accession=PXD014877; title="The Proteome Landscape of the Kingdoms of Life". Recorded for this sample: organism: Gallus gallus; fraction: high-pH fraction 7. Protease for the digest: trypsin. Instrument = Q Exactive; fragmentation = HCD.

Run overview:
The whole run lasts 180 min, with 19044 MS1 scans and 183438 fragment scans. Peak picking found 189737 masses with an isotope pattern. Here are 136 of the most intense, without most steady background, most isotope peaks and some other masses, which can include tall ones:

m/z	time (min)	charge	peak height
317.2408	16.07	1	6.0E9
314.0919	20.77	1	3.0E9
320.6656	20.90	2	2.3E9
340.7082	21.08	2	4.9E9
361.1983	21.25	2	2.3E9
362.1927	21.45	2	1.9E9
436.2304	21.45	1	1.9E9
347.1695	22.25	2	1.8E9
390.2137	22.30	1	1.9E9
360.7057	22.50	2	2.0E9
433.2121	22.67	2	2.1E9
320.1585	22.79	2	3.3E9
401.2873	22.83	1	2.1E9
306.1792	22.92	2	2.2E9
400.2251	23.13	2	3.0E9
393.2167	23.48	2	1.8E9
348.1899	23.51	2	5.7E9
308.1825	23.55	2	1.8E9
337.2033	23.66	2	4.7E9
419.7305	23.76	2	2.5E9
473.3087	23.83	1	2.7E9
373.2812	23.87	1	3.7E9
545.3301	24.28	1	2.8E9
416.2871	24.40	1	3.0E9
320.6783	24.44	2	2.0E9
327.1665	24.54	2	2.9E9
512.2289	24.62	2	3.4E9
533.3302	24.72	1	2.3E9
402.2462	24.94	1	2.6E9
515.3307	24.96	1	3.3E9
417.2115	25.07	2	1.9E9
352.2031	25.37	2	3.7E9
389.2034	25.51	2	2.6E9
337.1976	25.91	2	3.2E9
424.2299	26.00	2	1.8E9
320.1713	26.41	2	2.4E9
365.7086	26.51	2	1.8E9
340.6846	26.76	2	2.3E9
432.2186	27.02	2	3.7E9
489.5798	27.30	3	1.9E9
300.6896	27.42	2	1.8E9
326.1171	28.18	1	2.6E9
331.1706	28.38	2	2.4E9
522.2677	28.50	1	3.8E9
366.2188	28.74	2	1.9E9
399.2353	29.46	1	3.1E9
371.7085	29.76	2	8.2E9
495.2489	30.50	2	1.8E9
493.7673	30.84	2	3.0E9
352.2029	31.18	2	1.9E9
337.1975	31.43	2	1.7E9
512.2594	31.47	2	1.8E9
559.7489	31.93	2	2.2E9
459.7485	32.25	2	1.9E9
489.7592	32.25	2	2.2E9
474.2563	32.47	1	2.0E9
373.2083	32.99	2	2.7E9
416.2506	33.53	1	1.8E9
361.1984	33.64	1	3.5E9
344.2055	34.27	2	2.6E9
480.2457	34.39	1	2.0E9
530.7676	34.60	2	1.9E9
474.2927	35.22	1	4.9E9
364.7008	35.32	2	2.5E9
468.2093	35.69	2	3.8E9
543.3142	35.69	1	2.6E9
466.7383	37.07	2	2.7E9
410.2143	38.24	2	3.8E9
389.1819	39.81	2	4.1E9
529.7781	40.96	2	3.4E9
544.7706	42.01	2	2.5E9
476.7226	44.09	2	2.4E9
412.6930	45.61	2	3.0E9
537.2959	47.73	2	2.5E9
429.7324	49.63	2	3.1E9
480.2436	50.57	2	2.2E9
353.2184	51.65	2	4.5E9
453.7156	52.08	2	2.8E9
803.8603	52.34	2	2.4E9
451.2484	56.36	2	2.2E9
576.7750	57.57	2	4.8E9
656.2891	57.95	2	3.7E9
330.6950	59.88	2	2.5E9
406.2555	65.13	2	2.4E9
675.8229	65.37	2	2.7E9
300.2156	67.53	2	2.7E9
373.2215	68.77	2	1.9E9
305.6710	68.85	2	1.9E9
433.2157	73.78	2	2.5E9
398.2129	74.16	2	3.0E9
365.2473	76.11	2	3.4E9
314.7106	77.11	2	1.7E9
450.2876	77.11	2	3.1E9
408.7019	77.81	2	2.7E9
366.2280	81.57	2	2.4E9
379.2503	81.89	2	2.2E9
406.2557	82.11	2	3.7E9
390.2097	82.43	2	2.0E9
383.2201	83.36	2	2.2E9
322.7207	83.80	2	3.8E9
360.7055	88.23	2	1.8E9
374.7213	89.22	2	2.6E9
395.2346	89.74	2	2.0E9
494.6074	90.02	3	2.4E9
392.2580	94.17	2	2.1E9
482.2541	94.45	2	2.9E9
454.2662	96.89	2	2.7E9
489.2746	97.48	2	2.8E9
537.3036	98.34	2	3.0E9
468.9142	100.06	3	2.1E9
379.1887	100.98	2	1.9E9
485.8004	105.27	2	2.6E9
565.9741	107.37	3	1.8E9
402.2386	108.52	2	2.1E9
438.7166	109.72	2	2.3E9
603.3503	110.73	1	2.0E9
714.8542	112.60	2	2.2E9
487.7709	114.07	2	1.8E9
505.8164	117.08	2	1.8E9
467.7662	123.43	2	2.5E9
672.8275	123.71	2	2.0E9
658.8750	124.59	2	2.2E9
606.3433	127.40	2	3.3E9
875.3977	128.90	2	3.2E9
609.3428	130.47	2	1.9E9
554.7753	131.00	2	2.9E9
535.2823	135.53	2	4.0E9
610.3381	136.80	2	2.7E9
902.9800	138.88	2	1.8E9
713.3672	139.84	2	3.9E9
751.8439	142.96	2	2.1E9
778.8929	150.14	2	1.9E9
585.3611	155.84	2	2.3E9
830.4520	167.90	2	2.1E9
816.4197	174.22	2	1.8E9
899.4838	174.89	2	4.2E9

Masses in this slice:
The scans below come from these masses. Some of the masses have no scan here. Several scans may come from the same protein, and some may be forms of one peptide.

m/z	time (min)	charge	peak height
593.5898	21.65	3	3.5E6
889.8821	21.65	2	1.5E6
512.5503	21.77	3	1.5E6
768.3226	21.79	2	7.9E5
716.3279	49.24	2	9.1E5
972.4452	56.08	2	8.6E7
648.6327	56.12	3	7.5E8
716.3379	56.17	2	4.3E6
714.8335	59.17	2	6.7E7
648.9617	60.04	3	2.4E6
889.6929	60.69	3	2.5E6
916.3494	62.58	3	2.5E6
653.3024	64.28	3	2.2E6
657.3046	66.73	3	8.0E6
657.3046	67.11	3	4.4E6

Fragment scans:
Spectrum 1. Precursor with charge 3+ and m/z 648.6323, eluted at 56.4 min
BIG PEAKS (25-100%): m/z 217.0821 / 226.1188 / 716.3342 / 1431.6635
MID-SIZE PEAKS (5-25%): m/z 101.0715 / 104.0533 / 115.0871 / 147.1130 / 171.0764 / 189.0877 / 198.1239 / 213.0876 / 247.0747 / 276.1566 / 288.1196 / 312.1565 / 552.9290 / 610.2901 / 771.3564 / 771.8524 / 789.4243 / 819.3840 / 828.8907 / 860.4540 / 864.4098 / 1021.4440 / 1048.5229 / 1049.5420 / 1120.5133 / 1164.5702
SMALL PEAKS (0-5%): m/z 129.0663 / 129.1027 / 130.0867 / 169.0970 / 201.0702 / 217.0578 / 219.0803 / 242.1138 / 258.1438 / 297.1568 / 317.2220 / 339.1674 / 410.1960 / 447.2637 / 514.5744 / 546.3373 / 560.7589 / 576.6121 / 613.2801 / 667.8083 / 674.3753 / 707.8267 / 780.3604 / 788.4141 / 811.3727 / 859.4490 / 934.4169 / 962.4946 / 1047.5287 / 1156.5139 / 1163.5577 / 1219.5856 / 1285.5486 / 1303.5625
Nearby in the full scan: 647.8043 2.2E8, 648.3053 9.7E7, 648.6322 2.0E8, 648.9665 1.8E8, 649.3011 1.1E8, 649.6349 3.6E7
Rank 1: TDAPQPDVVSDEREEEK
Estimated confidence: firm, 99%
From: Calnexin (RCJMB04_2d15, Q5ZMF5)
Ions assigned:
147.1130  y1
276.1566  y2
819.3840  y6
410.1960  y6(2+)
934.4169  y7
1021.4440  y8
1120.5133  y9
560.7589  y9(2+)
1219.5856  y10
667.8083  y11(2+)
1431.6635  y12
716.3342  y12(2+)
780.3604  y13(2+)
828.8907  y14(2+)
552.9290  y14(3+)
864.4098  y15(2+)
576.6121  y15(3+)
217.0821  b2
288.1196  b3
610.2901  b6
129.1027  y1-H2O
130.0867  y1-NH3
258.1438  y2-H2O
707.8267  y12-NH3(2+)
771.3564  y13-H2O(2+)
771.8524  y13-NH3(2+)
189.0877  a2
169.0970  int. AP
198.1239  int. PQ-CO
213.0876  int. PD
226.1188  int. PQ
297.1568  int. APQ
312.1565  int. PDV
613.2801  int. PDVVSD
101.0715  immonium Q
Another precursor seems to contribute: MDSTANEVEAVK (2+, m/z 647.30): b2 247.0747, y6 674.3753, y7 788.4141, y8 859.4490, y10 1047.5287

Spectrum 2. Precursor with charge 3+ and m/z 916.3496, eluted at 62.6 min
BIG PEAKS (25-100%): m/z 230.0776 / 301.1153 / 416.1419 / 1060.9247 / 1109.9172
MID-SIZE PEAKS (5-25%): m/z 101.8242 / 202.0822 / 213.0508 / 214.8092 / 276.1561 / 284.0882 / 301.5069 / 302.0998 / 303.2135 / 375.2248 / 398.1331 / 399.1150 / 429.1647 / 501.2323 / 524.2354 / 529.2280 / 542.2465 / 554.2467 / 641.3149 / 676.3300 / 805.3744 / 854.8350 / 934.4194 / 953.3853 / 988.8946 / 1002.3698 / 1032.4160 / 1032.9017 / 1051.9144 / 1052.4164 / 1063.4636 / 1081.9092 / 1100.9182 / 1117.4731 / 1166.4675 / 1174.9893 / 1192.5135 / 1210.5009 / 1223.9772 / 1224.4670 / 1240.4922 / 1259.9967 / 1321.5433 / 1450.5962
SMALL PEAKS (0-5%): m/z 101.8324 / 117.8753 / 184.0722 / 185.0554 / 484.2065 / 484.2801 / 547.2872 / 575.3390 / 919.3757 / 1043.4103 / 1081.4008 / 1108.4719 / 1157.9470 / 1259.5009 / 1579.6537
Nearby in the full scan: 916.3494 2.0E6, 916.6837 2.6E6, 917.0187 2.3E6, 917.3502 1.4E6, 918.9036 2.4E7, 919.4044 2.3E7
Rank 1: NDADIGSAS[Phospho]QEEEEEEEEEEDRK
Estimated confidence: good, 95%
From: Calnexin (RCJMB04_2d15, Q5ZMF5)
Ions assigned:
303.2135  y2
547.2872  y4
676.3300  y5
805.3744  y6
934.4194  y7
1063.4636  y8
1192.5135  y9
1321.5433  y10
1450.5962  y11
1579.6537  y12
854.8350  y13(2+)
1002.3698  y15(2+)
1081.4008  y17(2+)
1109.9172  y18(2+)
1166.4675  y19(2+)
1223.9772  y20(2+)
1259.5009  y21(2+)
230.0776  b2
301.1153  b3
416.1419  b4
529.2280  b5
953.3853  y15-H3PO4(2+)
988.8946  y16-H3PO4(2+)
1032.4160  y17-H3PO4(2+)
1060.9247  y18-H3PO4(2+)
1100.9182  y18-H2O(2+)
1117.4731  y19-H3PO4(2+)
1157.9470  y19-NH3(2+)
1174.9893  y20-H3PO4(2+)
1210.5009  y21-H3PO4(2+)
213.0508  b2-NH3
284.0882  b3-NH3
398.1331  b4-H2O
399.1150  b4-NH3
202.0822  a2
501.2323  a5
302.0998  int. DAD
1081.9092  y17(2+) isotope
1259.9967  y21(2+) isotope

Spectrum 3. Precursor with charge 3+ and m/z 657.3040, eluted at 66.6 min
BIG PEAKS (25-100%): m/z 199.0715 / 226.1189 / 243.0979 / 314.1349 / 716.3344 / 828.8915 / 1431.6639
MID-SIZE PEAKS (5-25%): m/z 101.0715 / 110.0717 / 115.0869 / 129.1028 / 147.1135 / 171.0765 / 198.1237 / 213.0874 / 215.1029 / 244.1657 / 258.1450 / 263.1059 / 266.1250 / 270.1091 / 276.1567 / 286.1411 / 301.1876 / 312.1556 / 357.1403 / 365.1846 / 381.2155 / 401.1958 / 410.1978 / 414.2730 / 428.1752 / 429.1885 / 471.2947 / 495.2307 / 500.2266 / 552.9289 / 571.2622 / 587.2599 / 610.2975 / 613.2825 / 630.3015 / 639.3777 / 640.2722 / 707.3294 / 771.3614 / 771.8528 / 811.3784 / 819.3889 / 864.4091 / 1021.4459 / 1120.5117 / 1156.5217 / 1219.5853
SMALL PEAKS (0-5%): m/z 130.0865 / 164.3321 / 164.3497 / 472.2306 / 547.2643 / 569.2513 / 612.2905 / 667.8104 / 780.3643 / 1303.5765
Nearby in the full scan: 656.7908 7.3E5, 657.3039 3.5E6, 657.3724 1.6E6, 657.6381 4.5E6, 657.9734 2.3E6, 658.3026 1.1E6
Against scan 1, this peptide measures about 26.02 Da heavier. The peaks in common include that scan's y10, y11(2+), y12, y12(2+), y13(2+), y14(2+), y14(3+) and y15(2+). Moved by the same mass: scan 1's b2 to 243.0979, b3 to 314.1349.
Rank 1: [Delta:H(2)C(2)]-TDAPQPDVVSDEREEEK
Estimated confidence: fair, 80%
From: Calnexin (RCJMB04_2d15, Q5ZMF5), if the peptide is right
Ions assigned:
147.1135  y1
276.1567  y2
819.3889  y6
410.1978  y6(2+)
1021.4459  y8
1120.5117  y9
1219.5853  y10
610.2975  y10(2+)
667.8104  y11(2+)
1431.6639  y12
716.3344  y12(2+)
780.3643  y13(2+)
828.8915  y14(2+)
552.9289  y14(3+)
864.4091  y15(2+)
243.0979  b2
314.1349  b3
129.1028  y1-H2O
130.0865  y1-NH3
258.1450  y2-H2O
401.1958  y6-H2O(2+)
707.3294  y12-H2O(2+)
771.3614  y13-H2O(2+)
771.8528  y13-NH3(2+)
215.1029  a2
286.1411  a3
198.1237  int. PQ-CO
213.0874  int. PD
226.1189  int. PQ
312.1556  int. PDV
613.2825  int. PDVVSD
101.0715  immonium Q

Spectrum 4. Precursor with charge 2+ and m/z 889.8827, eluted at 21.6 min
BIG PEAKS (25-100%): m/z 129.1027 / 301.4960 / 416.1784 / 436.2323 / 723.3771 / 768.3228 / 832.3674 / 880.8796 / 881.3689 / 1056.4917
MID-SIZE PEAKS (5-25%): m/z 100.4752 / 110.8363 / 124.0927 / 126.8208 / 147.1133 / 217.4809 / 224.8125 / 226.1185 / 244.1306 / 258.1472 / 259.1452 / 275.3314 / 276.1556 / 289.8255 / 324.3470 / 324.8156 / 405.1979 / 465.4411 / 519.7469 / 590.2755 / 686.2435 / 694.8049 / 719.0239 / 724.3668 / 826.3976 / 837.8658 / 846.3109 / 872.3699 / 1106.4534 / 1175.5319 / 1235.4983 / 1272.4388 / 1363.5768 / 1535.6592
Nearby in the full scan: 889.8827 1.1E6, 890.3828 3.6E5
Rank 1: DKGDKEEEEEANEEK
Estimated confidence: firm, 99%
From: Calnexin (RCJMB04_2d15, Q5ZMF5)
Ions assigned:
147.1133  y1
276.1556  y2
405.1979  y3
590.2755  y5
1106.4534  y9
1235.4983  y10
1363.5768  y11
1535.6592  y13
768.3228  y13(2+)
832.3674  y14(2+)
244.1306  b2
416.1784  b4
129.1027  y1-H2O
258.1472  y2-H2O
226.1185  b2-H2O
880.8796  parent-H2O(2+)
881.3689  parent-NH3(2+)

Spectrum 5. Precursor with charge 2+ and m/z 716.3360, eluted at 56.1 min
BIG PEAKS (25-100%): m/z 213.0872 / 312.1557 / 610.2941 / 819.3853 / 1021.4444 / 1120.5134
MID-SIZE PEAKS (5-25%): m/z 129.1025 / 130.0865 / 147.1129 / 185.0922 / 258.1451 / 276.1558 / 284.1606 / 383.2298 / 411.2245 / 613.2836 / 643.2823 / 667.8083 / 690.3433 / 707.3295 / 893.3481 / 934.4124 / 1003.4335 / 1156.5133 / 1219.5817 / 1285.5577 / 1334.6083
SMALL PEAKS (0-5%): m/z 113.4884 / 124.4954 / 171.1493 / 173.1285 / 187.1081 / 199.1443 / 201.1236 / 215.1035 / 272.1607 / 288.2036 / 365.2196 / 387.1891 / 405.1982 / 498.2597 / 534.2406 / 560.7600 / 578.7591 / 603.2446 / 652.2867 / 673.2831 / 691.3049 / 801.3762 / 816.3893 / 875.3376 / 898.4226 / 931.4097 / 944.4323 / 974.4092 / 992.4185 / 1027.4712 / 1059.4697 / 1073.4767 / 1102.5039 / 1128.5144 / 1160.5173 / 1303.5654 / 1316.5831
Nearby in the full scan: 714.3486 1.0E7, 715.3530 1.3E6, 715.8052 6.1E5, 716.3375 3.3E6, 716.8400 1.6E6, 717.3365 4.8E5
Against scan 1, this peptide measures about 512.22 Da lighter. Shared peaks include that scan's y2, y6, y7, y8, y9, y9(2+), y10 and y11(2+).
Rank 1: PDVVSDEREEEK
Estimated confidence: firm, 99%
From: Calnexin (RCJMB04_2d15, Q5ZMF5)
Ions assigned:
147.1129  y1
276.1558  y2
405.1982  y3
534.2406  y4
690.3433  y5
819.3853  y6
934.4124  y7
1021.4444  y8
1120.5134  y9
560.7600  y9(2+)
1219.5817  y10
610.2941  y10(2+)
1334.6083  y11
667.8083  y11(2+)
213.0872  b2
312.1557  b3
411.2245  b4
498.2597  b5
613.2836  b6
898.4226  b8
1027.4712  b9
1156.5133  b10
578.7591  b10(2+)
1285.5577  b11
643.2823  b11(2+)
129.1025  y1-H2O
130.0865  y1-NH3
258.1451  y2-H2O
387.1891  y3-H2O
801.3762  y6-H2O
1003.4335  y8-H2O
1102.5039  y9-H2O
185.0922  a2
284.1606  a3
383.2298  a4
1128.5144  a10
707.3295  parent-H2O(2+)
171.1493  int. VV-CO
187.1081  int. VS
199.1443  int. VV
215.1035  int. DV

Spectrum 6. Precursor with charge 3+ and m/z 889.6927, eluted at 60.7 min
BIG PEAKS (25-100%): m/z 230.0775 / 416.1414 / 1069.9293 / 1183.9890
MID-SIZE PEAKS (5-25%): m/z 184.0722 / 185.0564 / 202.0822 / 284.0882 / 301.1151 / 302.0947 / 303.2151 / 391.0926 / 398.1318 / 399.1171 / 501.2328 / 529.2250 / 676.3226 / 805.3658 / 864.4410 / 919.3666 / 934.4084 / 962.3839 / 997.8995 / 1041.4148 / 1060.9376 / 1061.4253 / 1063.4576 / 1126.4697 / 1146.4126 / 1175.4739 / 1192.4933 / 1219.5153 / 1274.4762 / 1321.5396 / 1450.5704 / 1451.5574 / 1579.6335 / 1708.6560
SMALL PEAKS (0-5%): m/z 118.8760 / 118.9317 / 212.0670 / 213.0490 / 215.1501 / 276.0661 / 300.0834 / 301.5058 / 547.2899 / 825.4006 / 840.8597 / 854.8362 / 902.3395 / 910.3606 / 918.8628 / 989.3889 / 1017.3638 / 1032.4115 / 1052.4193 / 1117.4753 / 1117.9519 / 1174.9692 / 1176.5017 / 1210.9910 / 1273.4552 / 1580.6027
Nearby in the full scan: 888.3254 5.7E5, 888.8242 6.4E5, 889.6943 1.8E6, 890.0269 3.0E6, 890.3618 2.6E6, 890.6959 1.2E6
Compared with scan 2, the neutral mass is about 79.97 Da lighter. Recurring here: that scan's y6, y7, y8, y9, y10, y11, y12 and y13(2+). Shifted by that mass, divided by the ion's charge: that scan's y15(2+) to 962.3839, y17(2+) to 1041.4148, y18(2+) to 1069.9293, y19(2+) to 1126.4697, y20(2+) to 1183.9890.
Rank 1: NDADIGSASQEEEEEEEEEEDRK
Estimated confidence: firm, 99%
From: Calnexin (RCJMB04_2d15, Q5ZMF5)
Ions assigned:
303.2151  y2
547.2899  y4
676.3226  y5
805.3658  y6
934.4084  y7
1063.4576  y8
1192.4933  y9
1321.5396  y10
1450.5704  y11
1579.6335  y12
1708.6560  y13
854.8362  y13(2+)
918.8628  y14(2+)
962.3839  y15(2+)
997.8995  y16(2+)
1041.4148  y17(2+)
1069.9293  y18(2+)
1126.4697  y19(2+)
1183.9890  y20(2+)
1219.5153  y21(2+)
230.0775  b2
301.1151  b3
416.1414  b4
529.2250  b5
1175.4739  y9-NH3
910.3606  y14-NH3(2+)
989.3889  y16-NH3(2+)
1032.4115  y17-H2O(2+)
1060.9376  y18-H2O(2+)
1061.4253  y18-NH3(2+)
1117.4753  y19-H2O(2+)
1117.9519  y19-NH3(2+)
1174.9692  y20-H2O(2+)
1210.9910  y21-NH3(2+)
212.0670  b2-H2O
213.0490  b2-NH3
284.0882  b3-NH3
398.1318  b4-H2O
399.1171  b4-NH3
202.0822  a2
501.2328  a5

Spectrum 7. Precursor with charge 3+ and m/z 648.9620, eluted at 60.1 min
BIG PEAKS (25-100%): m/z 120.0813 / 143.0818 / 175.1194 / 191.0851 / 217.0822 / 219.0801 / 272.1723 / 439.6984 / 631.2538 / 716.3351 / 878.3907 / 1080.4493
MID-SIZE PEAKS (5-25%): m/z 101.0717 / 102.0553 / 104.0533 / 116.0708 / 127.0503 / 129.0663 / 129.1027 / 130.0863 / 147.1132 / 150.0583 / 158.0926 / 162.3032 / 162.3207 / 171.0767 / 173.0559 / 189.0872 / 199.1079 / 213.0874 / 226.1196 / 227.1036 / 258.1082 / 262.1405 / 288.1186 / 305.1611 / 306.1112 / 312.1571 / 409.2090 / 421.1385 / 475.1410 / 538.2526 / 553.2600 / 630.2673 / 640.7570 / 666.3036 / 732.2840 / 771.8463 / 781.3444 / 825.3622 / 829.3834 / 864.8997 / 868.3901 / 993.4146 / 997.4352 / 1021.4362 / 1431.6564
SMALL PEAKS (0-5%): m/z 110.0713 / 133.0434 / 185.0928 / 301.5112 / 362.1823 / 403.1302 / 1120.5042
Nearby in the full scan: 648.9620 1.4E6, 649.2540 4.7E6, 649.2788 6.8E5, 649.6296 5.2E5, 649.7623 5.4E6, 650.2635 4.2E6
Relative to scan 1, the neutral mass is about 0.99 Da heavier. Recurring here: scan 1's b2, b3, y1, y8, y9, y12 and y12(2+). Shifted by that mass, divided by the ion's charge: that scan's y14(2+) to 829.3834, y14(3+) to 553.2600, y15(2+) to 864.8997.
Rank 1: TDAPQ[Deamidated]PDVVSDEREEEK
Estimated confidence: fair, 70%
From: Calnexin (RCJMB04_2d15, Q5ZMF5), if the peptide is right
Ions assigned:
147.1132  y1
1021.4362  y8
1120.5042  y9
1431.6564  y12
716.3351  y12(2+)
829.3834  y14(2+)
553.2600  y14(3+)
864.8997  y15(2+)
217.0822  b2
288.1186  b3
825.3622  b8
129.1027  y1-H2O
130.0863  y1-NH3
771.8463  y13-H2O(2+)
189.0872  a2
102.0553  immonium E

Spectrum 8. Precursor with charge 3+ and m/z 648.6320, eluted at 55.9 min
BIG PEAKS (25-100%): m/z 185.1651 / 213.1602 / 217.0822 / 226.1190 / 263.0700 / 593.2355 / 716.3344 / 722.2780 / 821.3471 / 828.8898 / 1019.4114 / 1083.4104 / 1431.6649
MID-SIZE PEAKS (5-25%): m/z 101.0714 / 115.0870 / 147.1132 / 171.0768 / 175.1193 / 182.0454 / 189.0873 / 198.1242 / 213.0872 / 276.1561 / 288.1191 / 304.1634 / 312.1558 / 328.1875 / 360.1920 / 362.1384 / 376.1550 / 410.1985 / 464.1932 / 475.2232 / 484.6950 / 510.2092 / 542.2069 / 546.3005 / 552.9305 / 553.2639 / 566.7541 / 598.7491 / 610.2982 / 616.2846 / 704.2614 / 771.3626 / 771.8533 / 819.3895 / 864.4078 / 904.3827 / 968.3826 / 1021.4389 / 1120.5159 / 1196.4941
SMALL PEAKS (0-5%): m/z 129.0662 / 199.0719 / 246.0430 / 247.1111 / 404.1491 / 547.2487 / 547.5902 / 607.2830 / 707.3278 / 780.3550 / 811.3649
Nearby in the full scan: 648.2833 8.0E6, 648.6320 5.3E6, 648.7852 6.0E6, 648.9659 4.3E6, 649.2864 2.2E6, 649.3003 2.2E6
Same precursor as scan 1. Shared peaks include that scan's y8, y9, y12, y12(2+), y13(2+), y14(2+), y14(3+) and y15(2+).
Rank 1: TDAPQPDVVSDEREEEK
Estimated confidence: firm, 99%
From: Calnexin (RCJMB04_2d15, Q5ZMF5)
Ions assigned:
147.1132  y1
276.1561  y2
819.3895  y6
410.1985  y6(2+)
1021.4389  y8
1120.5159  y9
610.2982  y10(2+)
1431.6649  y12
716.3344  y12(2+)
780.3550  y13(2+)
828.8898  y14(2+)
552.9305  y14(3+)
864.4078  y15(2+)
217.0822  b2
288.1191  b3
707.3278  y12-H2O(2+)
771.3626  y13-H2O(2+)
771.8533  y13-NH3(2+)
199.0719  b2-H2O
189.0873  a2
312.1558  int. PDV
101.0714  immonium Q
553.2639  y14(3+) isotope
Another precursor seems to contribute: VLDM[Oxidation]VEEC[Carbamidomethyl]ER (2+, m/z 648.28): y1 175.1193, b2 213.1602, y2 304.1634, b3 328.1875, y3 464.1932, b4 475.2232, y4 593.2355, y5 722.2780, y6 821.3471, y7 968.3826, y8 1083.4104, y9 1196.4941

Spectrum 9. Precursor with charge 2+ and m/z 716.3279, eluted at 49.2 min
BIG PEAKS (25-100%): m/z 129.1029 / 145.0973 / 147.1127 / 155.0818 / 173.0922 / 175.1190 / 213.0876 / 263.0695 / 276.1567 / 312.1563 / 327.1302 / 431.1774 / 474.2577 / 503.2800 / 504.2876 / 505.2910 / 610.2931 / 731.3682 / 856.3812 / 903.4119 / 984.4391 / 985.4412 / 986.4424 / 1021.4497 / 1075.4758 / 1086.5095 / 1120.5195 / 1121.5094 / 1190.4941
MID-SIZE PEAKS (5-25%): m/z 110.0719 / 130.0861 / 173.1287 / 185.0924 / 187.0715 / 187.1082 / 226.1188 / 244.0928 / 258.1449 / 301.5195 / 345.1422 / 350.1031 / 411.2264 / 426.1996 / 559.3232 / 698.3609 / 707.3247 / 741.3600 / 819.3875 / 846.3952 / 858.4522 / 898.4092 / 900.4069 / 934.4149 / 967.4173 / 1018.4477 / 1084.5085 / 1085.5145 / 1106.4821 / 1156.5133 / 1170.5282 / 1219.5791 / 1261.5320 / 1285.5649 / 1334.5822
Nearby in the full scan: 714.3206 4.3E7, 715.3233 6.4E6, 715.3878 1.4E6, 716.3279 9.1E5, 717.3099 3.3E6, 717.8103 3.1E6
Same precursor as scan 5, but 7 min earlier. The peaks in common include scan 5's y2, y6, y7, y8, y9, y10, y10(2+) and y11.
Rank 1: PDVVSDEREEEK
Estimated confidence: good, 90%
From: Calnexin (RCJMB04_2d15, Q5ZMF5)
Ions assigned:
147.1127  y1
276.1567  y2
819.3875  y6
934.4149  y7
1021.4497  y8
1120.5195  y9
1219.5791  y10
610.2931  y10(2+)
1334.5822  y11
213.0876  b2
312.1563  b3
411.2264  b4
898.4092  b8
1156.5133  b10
1285.5649  b11
129.1029  y1-H2O
130.0861  y1-NH3
258.1449  y2-H2O
185.0924  a2
707.3247  parent-H2O(2+)
431.1774  int. VSDE

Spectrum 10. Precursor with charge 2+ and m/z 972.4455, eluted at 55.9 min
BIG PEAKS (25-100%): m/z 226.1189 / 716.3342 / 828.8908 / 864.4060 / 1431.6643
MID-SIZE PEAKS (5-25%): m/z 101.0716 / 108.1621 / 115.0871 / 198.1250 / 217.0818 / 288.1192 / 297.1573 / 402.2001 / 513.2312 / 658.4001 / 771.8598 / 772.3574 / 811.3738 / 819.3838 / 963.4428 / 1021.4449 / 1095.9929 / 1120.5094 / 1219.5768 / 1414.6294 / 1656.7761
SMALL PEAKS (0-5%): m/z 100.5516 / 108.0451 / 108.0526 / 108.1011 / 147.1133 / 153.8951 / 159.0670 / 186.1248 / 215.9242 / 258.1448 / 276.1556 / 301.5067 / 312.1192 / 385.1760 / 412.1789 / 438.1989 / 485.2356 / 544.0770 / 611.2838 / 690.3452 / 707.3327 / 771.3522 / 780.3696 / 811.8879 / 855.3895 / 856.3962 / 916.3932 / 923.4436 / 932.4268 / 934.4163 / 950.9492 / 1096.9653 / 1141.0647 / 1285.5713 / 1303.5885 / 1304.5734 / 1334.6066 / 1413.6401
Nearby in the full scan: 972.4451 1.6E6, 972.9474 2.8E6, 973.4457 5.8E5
Same neutral mass as scan 1, at another charge and at about the same time. Recurring here: that scan's y8, y9, y10, y12, y12(2+), y13(2+), y14(2+) and y15(2+).
Rank 1: TDAPQPDVVSDEREEEK
Estimated confidence: firm, 99%
From: Calnexin (RCJMB04_2d15, Q5ZMF5)
Ions assigned:
147.1133  y1
276.1556  y2
690.3452  y5
819.3838  y6
934.4163  y7
1021.4449  y8
1120.5094  y9
1219.5768  y10
1334.6066  y11
1431.6643  y12
716.3342  y12(2+)
780.3696  y13(2+)
1656.7761  y14
828.8908  y14(2+)
864.4060  y15(2+)
217.0818  b2
288.1192  b3
385.1760  b4
513.2312  b5
923.4436  b9
258.1448  y2-H2O
916.3932  y7-H2O
1413.6401  y12-H2O
1414.6294  y12-NH3
707.3327  y12-H2O(2+)
771.3522  y13-H2O(2+)
771.8598  y13-NH3(2+)
485.2356  a5
963.4428  parent-H2O(2+)
198.1250  int. PQ-CO
226.1189  int. PQ
297.1573  int. APQ
438.1989  int. PQPD
101.0716  immonium Q
772.3574  y13-NH3(2+) isotope

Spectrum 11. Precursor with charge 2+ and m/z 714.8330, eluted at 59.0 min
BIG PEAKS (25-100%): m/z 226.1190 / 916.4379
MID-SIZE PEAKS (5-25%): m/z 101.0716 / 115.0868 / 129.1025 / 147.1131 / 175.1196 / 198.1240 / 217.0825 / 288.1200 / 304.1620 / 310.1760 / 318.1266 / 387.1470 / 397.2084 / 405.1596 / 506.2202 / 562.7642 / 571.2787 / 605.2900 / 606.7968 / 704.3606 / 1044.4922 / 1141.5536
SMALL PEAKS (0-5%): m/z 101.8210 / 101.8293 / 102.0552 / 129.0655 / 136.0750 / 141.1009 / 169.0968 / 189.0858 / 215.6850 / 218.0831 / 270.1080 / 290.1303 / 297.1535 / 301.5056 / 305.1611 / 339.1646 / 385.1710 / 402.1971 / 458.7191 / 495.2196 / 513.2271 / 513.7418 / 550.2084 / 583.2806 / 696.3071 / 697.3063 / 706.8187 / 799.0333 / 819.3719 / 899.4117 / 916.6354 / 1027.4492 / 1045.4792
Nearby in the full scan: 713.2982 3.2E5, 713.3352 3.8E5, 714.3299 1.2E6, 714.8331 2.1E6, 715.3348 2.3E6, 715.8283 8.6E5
Relative to scan 8, this peptide measures about 515.22 Da lighter. The peaks in common include that scan's b2 and b3. Moved by the same mass, divided by the ion's charge: scan 8's y6 to 304.1620 (y2 here), y8 to 506.2202 (y4 here), y9 to 605.2900 (y5 here), y12 to 916.4379 (y8 here), y12(2+) to 458.7191 (y8(2+) here).
Rank 1: TDAPQPDVVSDER
Estimated confidence: firm, 99%
From: Calnexin (RCJMB04_2d15, Q5ZMF5)
Ions assigned:
175.1196  y1
304.1620  y2
506.2202  y4
605.2900  y5
704.3606  y6
819.3719  y7
916.4379  y8
458.7191  y8(2+)
1044.4922  y9
1141.5536  y10
571.2787  y10(2+)
606.7968  y11(2+)
217.0825  b2
288.1200  b3
385.1710  b4
513.2271  b5
899.4117  y8-NH3
513.7418  y9-H2O(2+)
562.7642  y10-NH3(2+)
270.1080  b3-H2O
495.2196  b5-H2O
189.0858  a2
141.1009  int. AP-CO
169.0968  int. AP
198.1240  int. PQ-CO
226.1190  int. PQ
297.1535  int. APQ
101.0716  immonium Q
102.0552  immonium E

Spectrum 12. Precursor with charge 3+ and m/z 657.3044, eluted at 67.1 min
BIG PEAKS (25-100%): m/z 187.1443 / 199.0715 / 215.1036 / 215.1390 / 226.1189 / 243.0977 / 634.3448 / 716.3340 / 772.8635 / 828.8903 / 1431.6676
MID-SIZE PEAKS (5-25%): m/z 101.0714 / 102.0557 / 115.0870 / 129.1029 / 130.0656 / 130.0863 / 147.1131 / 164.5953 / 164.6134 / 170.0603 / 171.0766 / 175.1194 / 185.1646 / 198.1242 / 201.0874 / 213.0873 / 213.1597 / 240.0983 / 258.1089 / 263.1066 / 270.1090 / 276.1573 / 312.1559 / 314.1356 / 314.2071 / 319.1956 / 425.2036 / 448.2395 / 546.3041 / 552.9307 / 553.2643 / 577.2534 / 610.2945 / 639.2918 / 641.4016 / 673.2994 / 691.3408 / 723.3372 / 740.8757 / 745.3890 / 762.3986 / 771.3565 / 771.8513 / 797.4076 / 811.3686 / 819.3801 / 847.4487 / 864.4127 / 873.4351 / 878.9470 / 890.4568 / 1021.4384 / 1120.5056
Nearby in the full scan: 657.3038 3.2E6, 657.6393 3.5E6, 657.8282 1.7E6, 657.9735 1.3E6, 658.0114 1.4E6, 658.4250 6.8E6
Relative to scan 10, this peptide measures about 26.01 Da heavier. The peaks in common include that scan's y2, y6, y8, y9, y12, y12(2+), y14(2+) and y15(2+). Moved by the same mass: scan 10's b2 to 243.0977, b3 to 314.1356.
Rank 1: [Delta:H(2)C(2)]-TDAPQPDVVSDEREEEK
Estimated confidence: fair, 70%
From: Calnexin (RCJMB04_2d15, Q5ZMF5), if the peptide is right
Ions assigned:
147.1131  y1
276.1573  y2
819.3801  y6
1021.4384  y8
1120.5056  y9
610.2945  y10(2+)
1431.6676  y12
716.3340  y12(2+)
828.8903  y14(2+)
552.9307  y14(3+)
864.4127  y15(2+)
243.0977  b2
314.1356  b3
129.1029  y1-H2O
130.0863  y1-NH3
130.0656  y2-NH3(2+)
771.3565  y13-H2O(2+)
771.8513  y13-NH3(2+)
215.1036  a2
312.1559  int. PDV
101.0714  immonium Q
102.0557  immonium E
553.2643  y14(3+) isotope

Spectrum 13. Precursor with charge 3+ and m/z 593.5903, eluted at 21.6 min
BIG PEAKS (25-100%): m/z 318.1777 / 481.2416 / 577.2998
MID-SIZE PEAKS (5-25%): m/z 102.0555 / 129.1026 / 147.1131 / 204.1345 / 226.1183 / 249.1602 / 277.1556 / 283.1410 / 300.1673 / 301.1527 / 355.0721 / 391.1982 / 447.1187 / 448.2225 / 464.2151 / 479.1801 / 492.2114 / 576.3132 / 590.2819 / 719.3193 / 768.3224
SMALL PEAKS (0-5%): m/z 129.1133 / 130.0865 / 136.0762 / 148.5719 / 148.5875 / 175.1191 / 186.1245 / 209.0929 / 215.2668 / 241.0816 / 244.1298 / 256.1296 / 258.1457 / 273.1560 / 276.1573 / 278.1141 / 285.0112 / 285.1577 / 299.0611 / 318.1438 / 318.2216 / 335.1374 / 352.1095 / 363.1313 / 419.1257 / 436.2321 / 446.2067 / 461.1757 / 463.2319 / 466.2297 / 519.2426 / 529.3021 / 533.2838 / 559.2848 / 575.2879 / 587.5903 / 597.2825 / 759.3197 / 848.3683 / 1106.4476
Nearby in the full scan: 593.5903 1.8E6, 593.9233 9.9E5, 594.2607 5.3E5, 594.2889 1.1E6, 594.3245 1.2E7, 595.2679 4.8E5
Same neutral mass as scan 4, in a different charge state and at about the same time. The peaks in common include scan 4's b2, y1, y2, y5, y9 and y13(2+).
Rank 1: DKGDKEEEEEANEEK
Estimated confidence: firm, 99%
From: Calnexin (RCJMB04_2d15, Q5ZMF5)
Ions assigned:
147.1131  y1
276.1573  y2
519.2426  y4
590.2819  y5
719.3193  y6
848.3683  y7
1106.4476  y9
768.3224  y13(2+)
244.1298  b2
301.1527  b3
129.1026  y1-H2O
130.0865  y1-NH3
258.1457  y2-H2O
759.3197  y13-H2O(2+)
226.1183  b2-H2O
283.1410  b3-H2O
273.1560  a3
587.5903  parent-H2O(3+)
102.0555  immonium E

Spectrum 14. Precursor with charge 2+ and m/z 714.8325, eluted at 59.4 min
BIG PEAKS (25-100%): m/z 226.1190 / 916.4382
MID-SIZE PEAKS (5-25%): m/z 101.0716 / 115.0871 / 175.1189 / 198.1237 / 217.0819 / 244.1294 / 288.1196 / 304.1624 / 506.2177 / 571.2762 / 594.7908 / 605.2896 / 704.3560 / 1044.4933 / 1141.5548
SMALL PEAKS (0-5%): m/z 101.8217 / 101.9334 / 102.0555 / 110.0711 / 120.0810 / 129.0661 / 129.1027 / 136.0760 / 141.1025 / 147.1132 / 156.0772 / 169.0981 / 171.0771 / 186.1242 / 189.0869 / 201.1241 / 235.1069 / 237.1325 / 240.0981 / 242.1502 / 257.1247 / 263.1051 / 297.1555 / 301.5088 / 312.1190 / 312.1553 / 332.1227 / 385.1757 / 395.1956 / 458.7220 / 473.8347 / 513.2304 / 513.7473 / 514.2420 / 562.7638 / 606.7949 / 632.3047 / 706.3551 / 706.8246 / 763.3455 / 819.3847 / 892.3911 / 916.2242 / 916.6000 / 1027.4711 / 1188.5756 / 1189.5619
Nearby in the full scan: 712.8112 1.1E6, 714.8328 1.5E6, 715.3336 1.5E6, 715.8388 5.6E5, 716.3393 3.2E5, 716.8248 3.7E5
Same precursor as scan 11 and at about the same time. The peaks in common include that scan's y6, y7, y8, y8(2+), y9, y10, y10(2+) and y11(2+).
Rank 1: TDAPQPDVVSDER
Estimated confidence: firm, 99%
From: Calnexin (RCJMB04_2d15, Q5ZMF5)
Ions assigned:
175.1189  y1
304.1624  y2
506.2177  y4
605.2896  y5
704.3560  y6
819.3847  y7
916.4382  y8
458.7220  y8(2+)
1044.4933  y9
1141.5548  y10
571.2762  y10(2+)
606.7949  y11(2+)
217.0819  b2
288.1196  b3
385.1757  b4
513.2304  b5
1027.4711  y9-NH3
513.7473  y9-H2O(2+)
514.2420  y9-NH3(2+)
562.7638  y10-NH3(2+)
189.0869  a2
141.1025  int. AP-CO
169.0981  int. AP
198.1237  int. PQ-CO
226.1190  int. PQ
297.1555  int. APQ
312.1553  int. PDV
101.0716  immonium Q
102.0555  immonium E

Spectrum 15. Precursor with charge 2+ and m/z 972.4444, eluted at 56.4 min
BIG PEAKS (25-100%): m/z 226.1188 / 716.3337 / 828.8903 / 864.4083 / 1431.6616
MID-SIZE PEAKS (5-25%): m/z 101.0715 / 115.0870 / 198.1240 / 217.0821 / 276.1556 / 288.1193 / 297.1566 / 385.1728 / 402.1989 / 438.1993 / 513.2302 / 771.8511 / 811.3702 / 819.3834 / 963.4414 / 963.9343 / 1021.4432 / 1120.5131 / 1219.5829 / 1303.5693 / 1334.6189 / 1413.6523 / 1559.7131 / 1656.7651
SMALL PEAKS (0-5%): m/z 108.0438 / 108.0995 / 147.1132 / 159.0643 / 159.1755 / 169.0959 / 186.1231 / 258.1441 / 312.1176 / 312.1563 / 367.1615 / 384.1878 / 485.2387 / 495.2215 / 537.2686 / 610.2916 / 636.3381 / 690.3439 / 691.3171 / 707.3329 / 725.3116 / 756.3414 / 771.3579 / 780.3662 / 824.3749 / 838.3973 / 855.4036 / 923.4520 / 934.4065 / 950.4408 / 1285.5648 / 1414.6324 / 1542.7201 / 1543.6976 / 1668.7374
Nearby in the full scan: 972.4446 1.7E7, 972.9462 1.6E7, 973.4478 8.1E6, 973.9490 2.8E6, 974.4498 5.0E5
The same neutral mass as scan 8, at another charge. Recurring here: that scan's y6, y8, y9, y12, y12(2+), y13(2+), y14(2+) and y15(2+).
Rank 1: TDAPQPDVVSDEREEEK
Estimated confidence: firm, 99%
From: Calnexin (RCJMB04_2d15, Q5ZMF5)
Ions assigned:
147.1132  y1
276.1556  y2
690.3439  y5
819.3834  y6
934.4065  y7
1021.4432  y8
1120.5131  y9
1219.5829  y10
1334.6189  y11
1431.6616  y12
716.3337  y12(2+)
1559.7131  y13
780.3662  y13(2+)
1656.7651  y14
828.8903  y14(2+)
864.4083  y15(2+)
217.0821  b2
288.1193  b3
385.1728  b4
513.2302  b5
725.3116  b7
824.3749  b8
923.4520  b9
1668.7374  b15
258.1441  y2-H2O
1413.6523  y12-H2O
1414.6324  y12-NH3
707.3329  y12-H2O(2+)
771.3579  y13-H2O(2+)
771.8511  y13-NH3(2+)
855.4036  y15-H2O(2+)
367.1615  b4-H2O
495.2215  b5-H2O
485.2387  a5
963.4414  parent-H2O(2+)
963.9343  parent-NH3(2+)
169.0959  int. AP
198.1240  int. PQ-CO
226.1188  int. PQ
297.1566  int. APQ
312.1563  int. PDV
438.1993  int. PQPD
537.2686  int. PQPDV
636.3381  int. PQPDVV
101.0715  immonium Q

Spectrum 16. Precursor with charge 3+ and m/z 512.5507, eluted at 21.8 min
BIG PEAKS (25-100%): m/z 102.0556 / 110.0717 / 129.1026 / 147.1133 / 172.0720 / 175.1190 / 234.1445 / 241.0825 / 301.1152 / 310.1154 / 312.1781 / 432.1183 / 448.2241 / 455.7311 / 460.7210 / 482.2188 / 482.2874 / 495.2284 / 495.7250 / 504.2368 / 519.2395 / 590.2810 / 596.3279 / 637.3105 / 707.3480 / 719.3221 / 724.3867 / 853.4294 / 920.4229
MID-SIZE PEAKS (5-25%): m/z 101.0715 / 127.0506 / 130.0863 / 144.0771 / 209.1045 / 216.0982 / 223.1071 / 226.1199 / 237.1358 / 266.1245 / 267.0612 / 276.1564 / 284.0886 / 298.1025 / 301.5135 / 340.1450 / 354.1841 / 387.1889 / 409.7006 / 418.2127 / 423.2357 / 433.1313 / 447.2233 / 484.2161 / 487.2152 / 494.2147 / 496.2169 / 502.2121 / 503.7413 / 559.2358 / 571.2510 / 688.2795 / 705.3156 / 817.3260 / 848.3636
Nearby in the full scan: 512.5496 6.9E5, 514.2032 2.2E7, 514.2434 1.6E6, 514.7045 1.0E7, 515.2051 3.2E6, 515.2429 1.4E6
Relative to scan 13, the neutral mass is about 243.12 Da lighter. The peaks in common include that scan's y1, y2, y4, y5, y6 and y7.
Rank 1: GDKEEEEEANEEK
Estimated confidence: good, 90%
From: Calnexin (RCJMB04_2d15, Q5ZMF5)
Ions assigned:
147.1133  y1
276.1564  y2
519.2395  y4
590.2810  y5
719.3221  y6
848.3636  y7
559.2358  b5
688.2795  b6
817.3260  b7
129.1026  y1-H2O
130.0863  y1-NH3
387.1889  y3-H2O
502.2121  y4-NH3
102.0556  immonium E

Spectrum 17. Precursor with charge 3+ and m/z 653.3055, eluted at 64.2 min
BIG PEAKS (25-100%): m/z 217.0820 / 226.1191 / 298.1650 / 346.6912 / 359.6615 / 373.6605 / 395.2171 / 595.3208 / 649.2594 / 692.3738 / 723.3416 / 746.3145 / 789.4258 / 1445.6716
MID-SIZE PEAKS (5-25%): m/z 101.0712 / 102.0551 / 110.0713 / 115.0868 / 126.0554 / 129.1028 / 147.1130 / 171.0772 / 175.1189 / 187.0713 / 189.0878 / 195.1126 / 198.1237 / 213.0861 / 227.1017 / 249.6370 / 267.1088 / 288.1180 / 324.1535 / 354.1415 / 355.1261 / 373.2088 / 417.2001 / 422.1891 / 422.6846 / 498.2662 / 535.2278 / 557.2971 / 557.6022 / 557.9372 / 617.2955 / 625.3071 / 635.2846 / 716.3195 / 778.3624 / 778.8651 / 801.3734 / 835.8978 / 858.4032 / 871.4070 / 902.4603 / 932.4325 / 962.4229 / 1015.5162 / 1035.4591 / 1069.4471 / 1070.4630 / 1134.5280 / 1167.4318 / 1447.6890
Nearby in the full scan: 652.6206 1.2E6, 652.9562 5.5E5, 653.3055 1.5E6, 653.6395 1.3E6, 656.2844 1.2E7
Rank 1: TDAPQPDVVSD[Methyl]EREEEK
Estimated confidence: speculative, 20%
Other possibilities: TDAPQPDVVSDE[Methyl]REEEK, speculative, 15%; TDAPQPDVVSDERE[Methyl]EEK, speculative, 15%; TDAPQPDVVSDEREE[Methyl]EK, speculative, 15%
Same sequence; the site is what is uncertain.
From: Calnexin (RCJMB04_2d15, Q5ZMF5), if the peptide is right
Ions assigned, assuming the first:
147.1130  y1
1035.4591  y8
1134.5280  y9
617.2955  y10(2+)
1445.6716  y12
723.3416  y12(2+)
835.8978  y14(2+)
557.6022  y14(3+)
217.0820  b2
288.1180  b3
129.1028  y1-H2O
801.3734  y6-H2O
778.3624  y13-H2O(2+)
778.8651  y13-NH3(2+)
189.0878  a2
101.0712  immonium Q
102.0551  immonium E
557.9372  y14(3+) isotope

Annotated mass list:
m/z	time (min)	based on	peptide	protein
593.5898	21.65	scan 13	DKGDKEEEEEANEEK	Calnexin (Q5ZMF5)
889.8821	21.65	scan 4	DKGDKEEEEEANEEK	Calnexin (Q5ZMF5)
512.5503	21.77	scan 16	GDKEEEEEANEEK	Calnexin (Q5ZMF5)
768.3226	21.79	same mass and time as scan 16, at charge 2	GDKEEEEEANEEK	Calnexin (Q5ZMF5)
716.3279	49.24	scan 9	PDVVSDEREEEK	Calnexin (Q5ZMF5)
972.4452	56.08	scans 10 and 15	TDAPQPDVVSDEREEEK	Calnexin (Q5ZMF5)
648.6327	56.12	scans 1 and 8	TDAPQPDVVSDEREEEK	Calnexin (Q5ZMF5)
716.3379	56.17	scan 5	PDVVSDEREEEK	Calnexin (Q5ZMF5)
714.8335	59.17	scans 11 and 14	TDAPQPDVVSDER	Calnexin (Q5ZMF5)
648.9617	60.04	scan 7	TDAPQ[Deamidated]PDVVSDEREEEK (uncertain)	Calnexin (Q5ZMF5), if the peptide is right
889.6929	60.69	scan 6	NDADIGSASQEEEEEEEEEEDRK	Calnexin (Q5ZMF5)
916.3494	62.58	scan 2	NDADIGSAS[Phospho]QEEEEEEEEEEDRK	Calnexin (Q5ZMF5)
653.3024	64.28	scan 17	TDAPQPDVVSD[Methyl]EREEEK (only a guess)	Calnexin (Q5ZMF5), if the peptide is right
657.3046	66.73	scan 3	[Delta:H(2)C(2)]-TDAPQPDVVSDEREEEK (uncertain)	Calnexin (Q5ZMF5), if the peptide is right
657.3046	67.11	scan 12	[Delta:H(2)C(2)]-TDAPQPDVVSDEREEEK (uncertain)	Calnexin (Q5ZMF5), if the peptide is right

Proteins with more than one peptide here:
- Scans 1, 2, 4, 5, 6, 8, 9, 10, 11, 13, 14, 15 and 16: 6 peptides of Calnexin (RCJMB04_2d15, Q5ZMF5). These scans cover residues 518-549 and 556-578 of its 599 residues. Scans 3, 7, 12 and 17 may belong here too.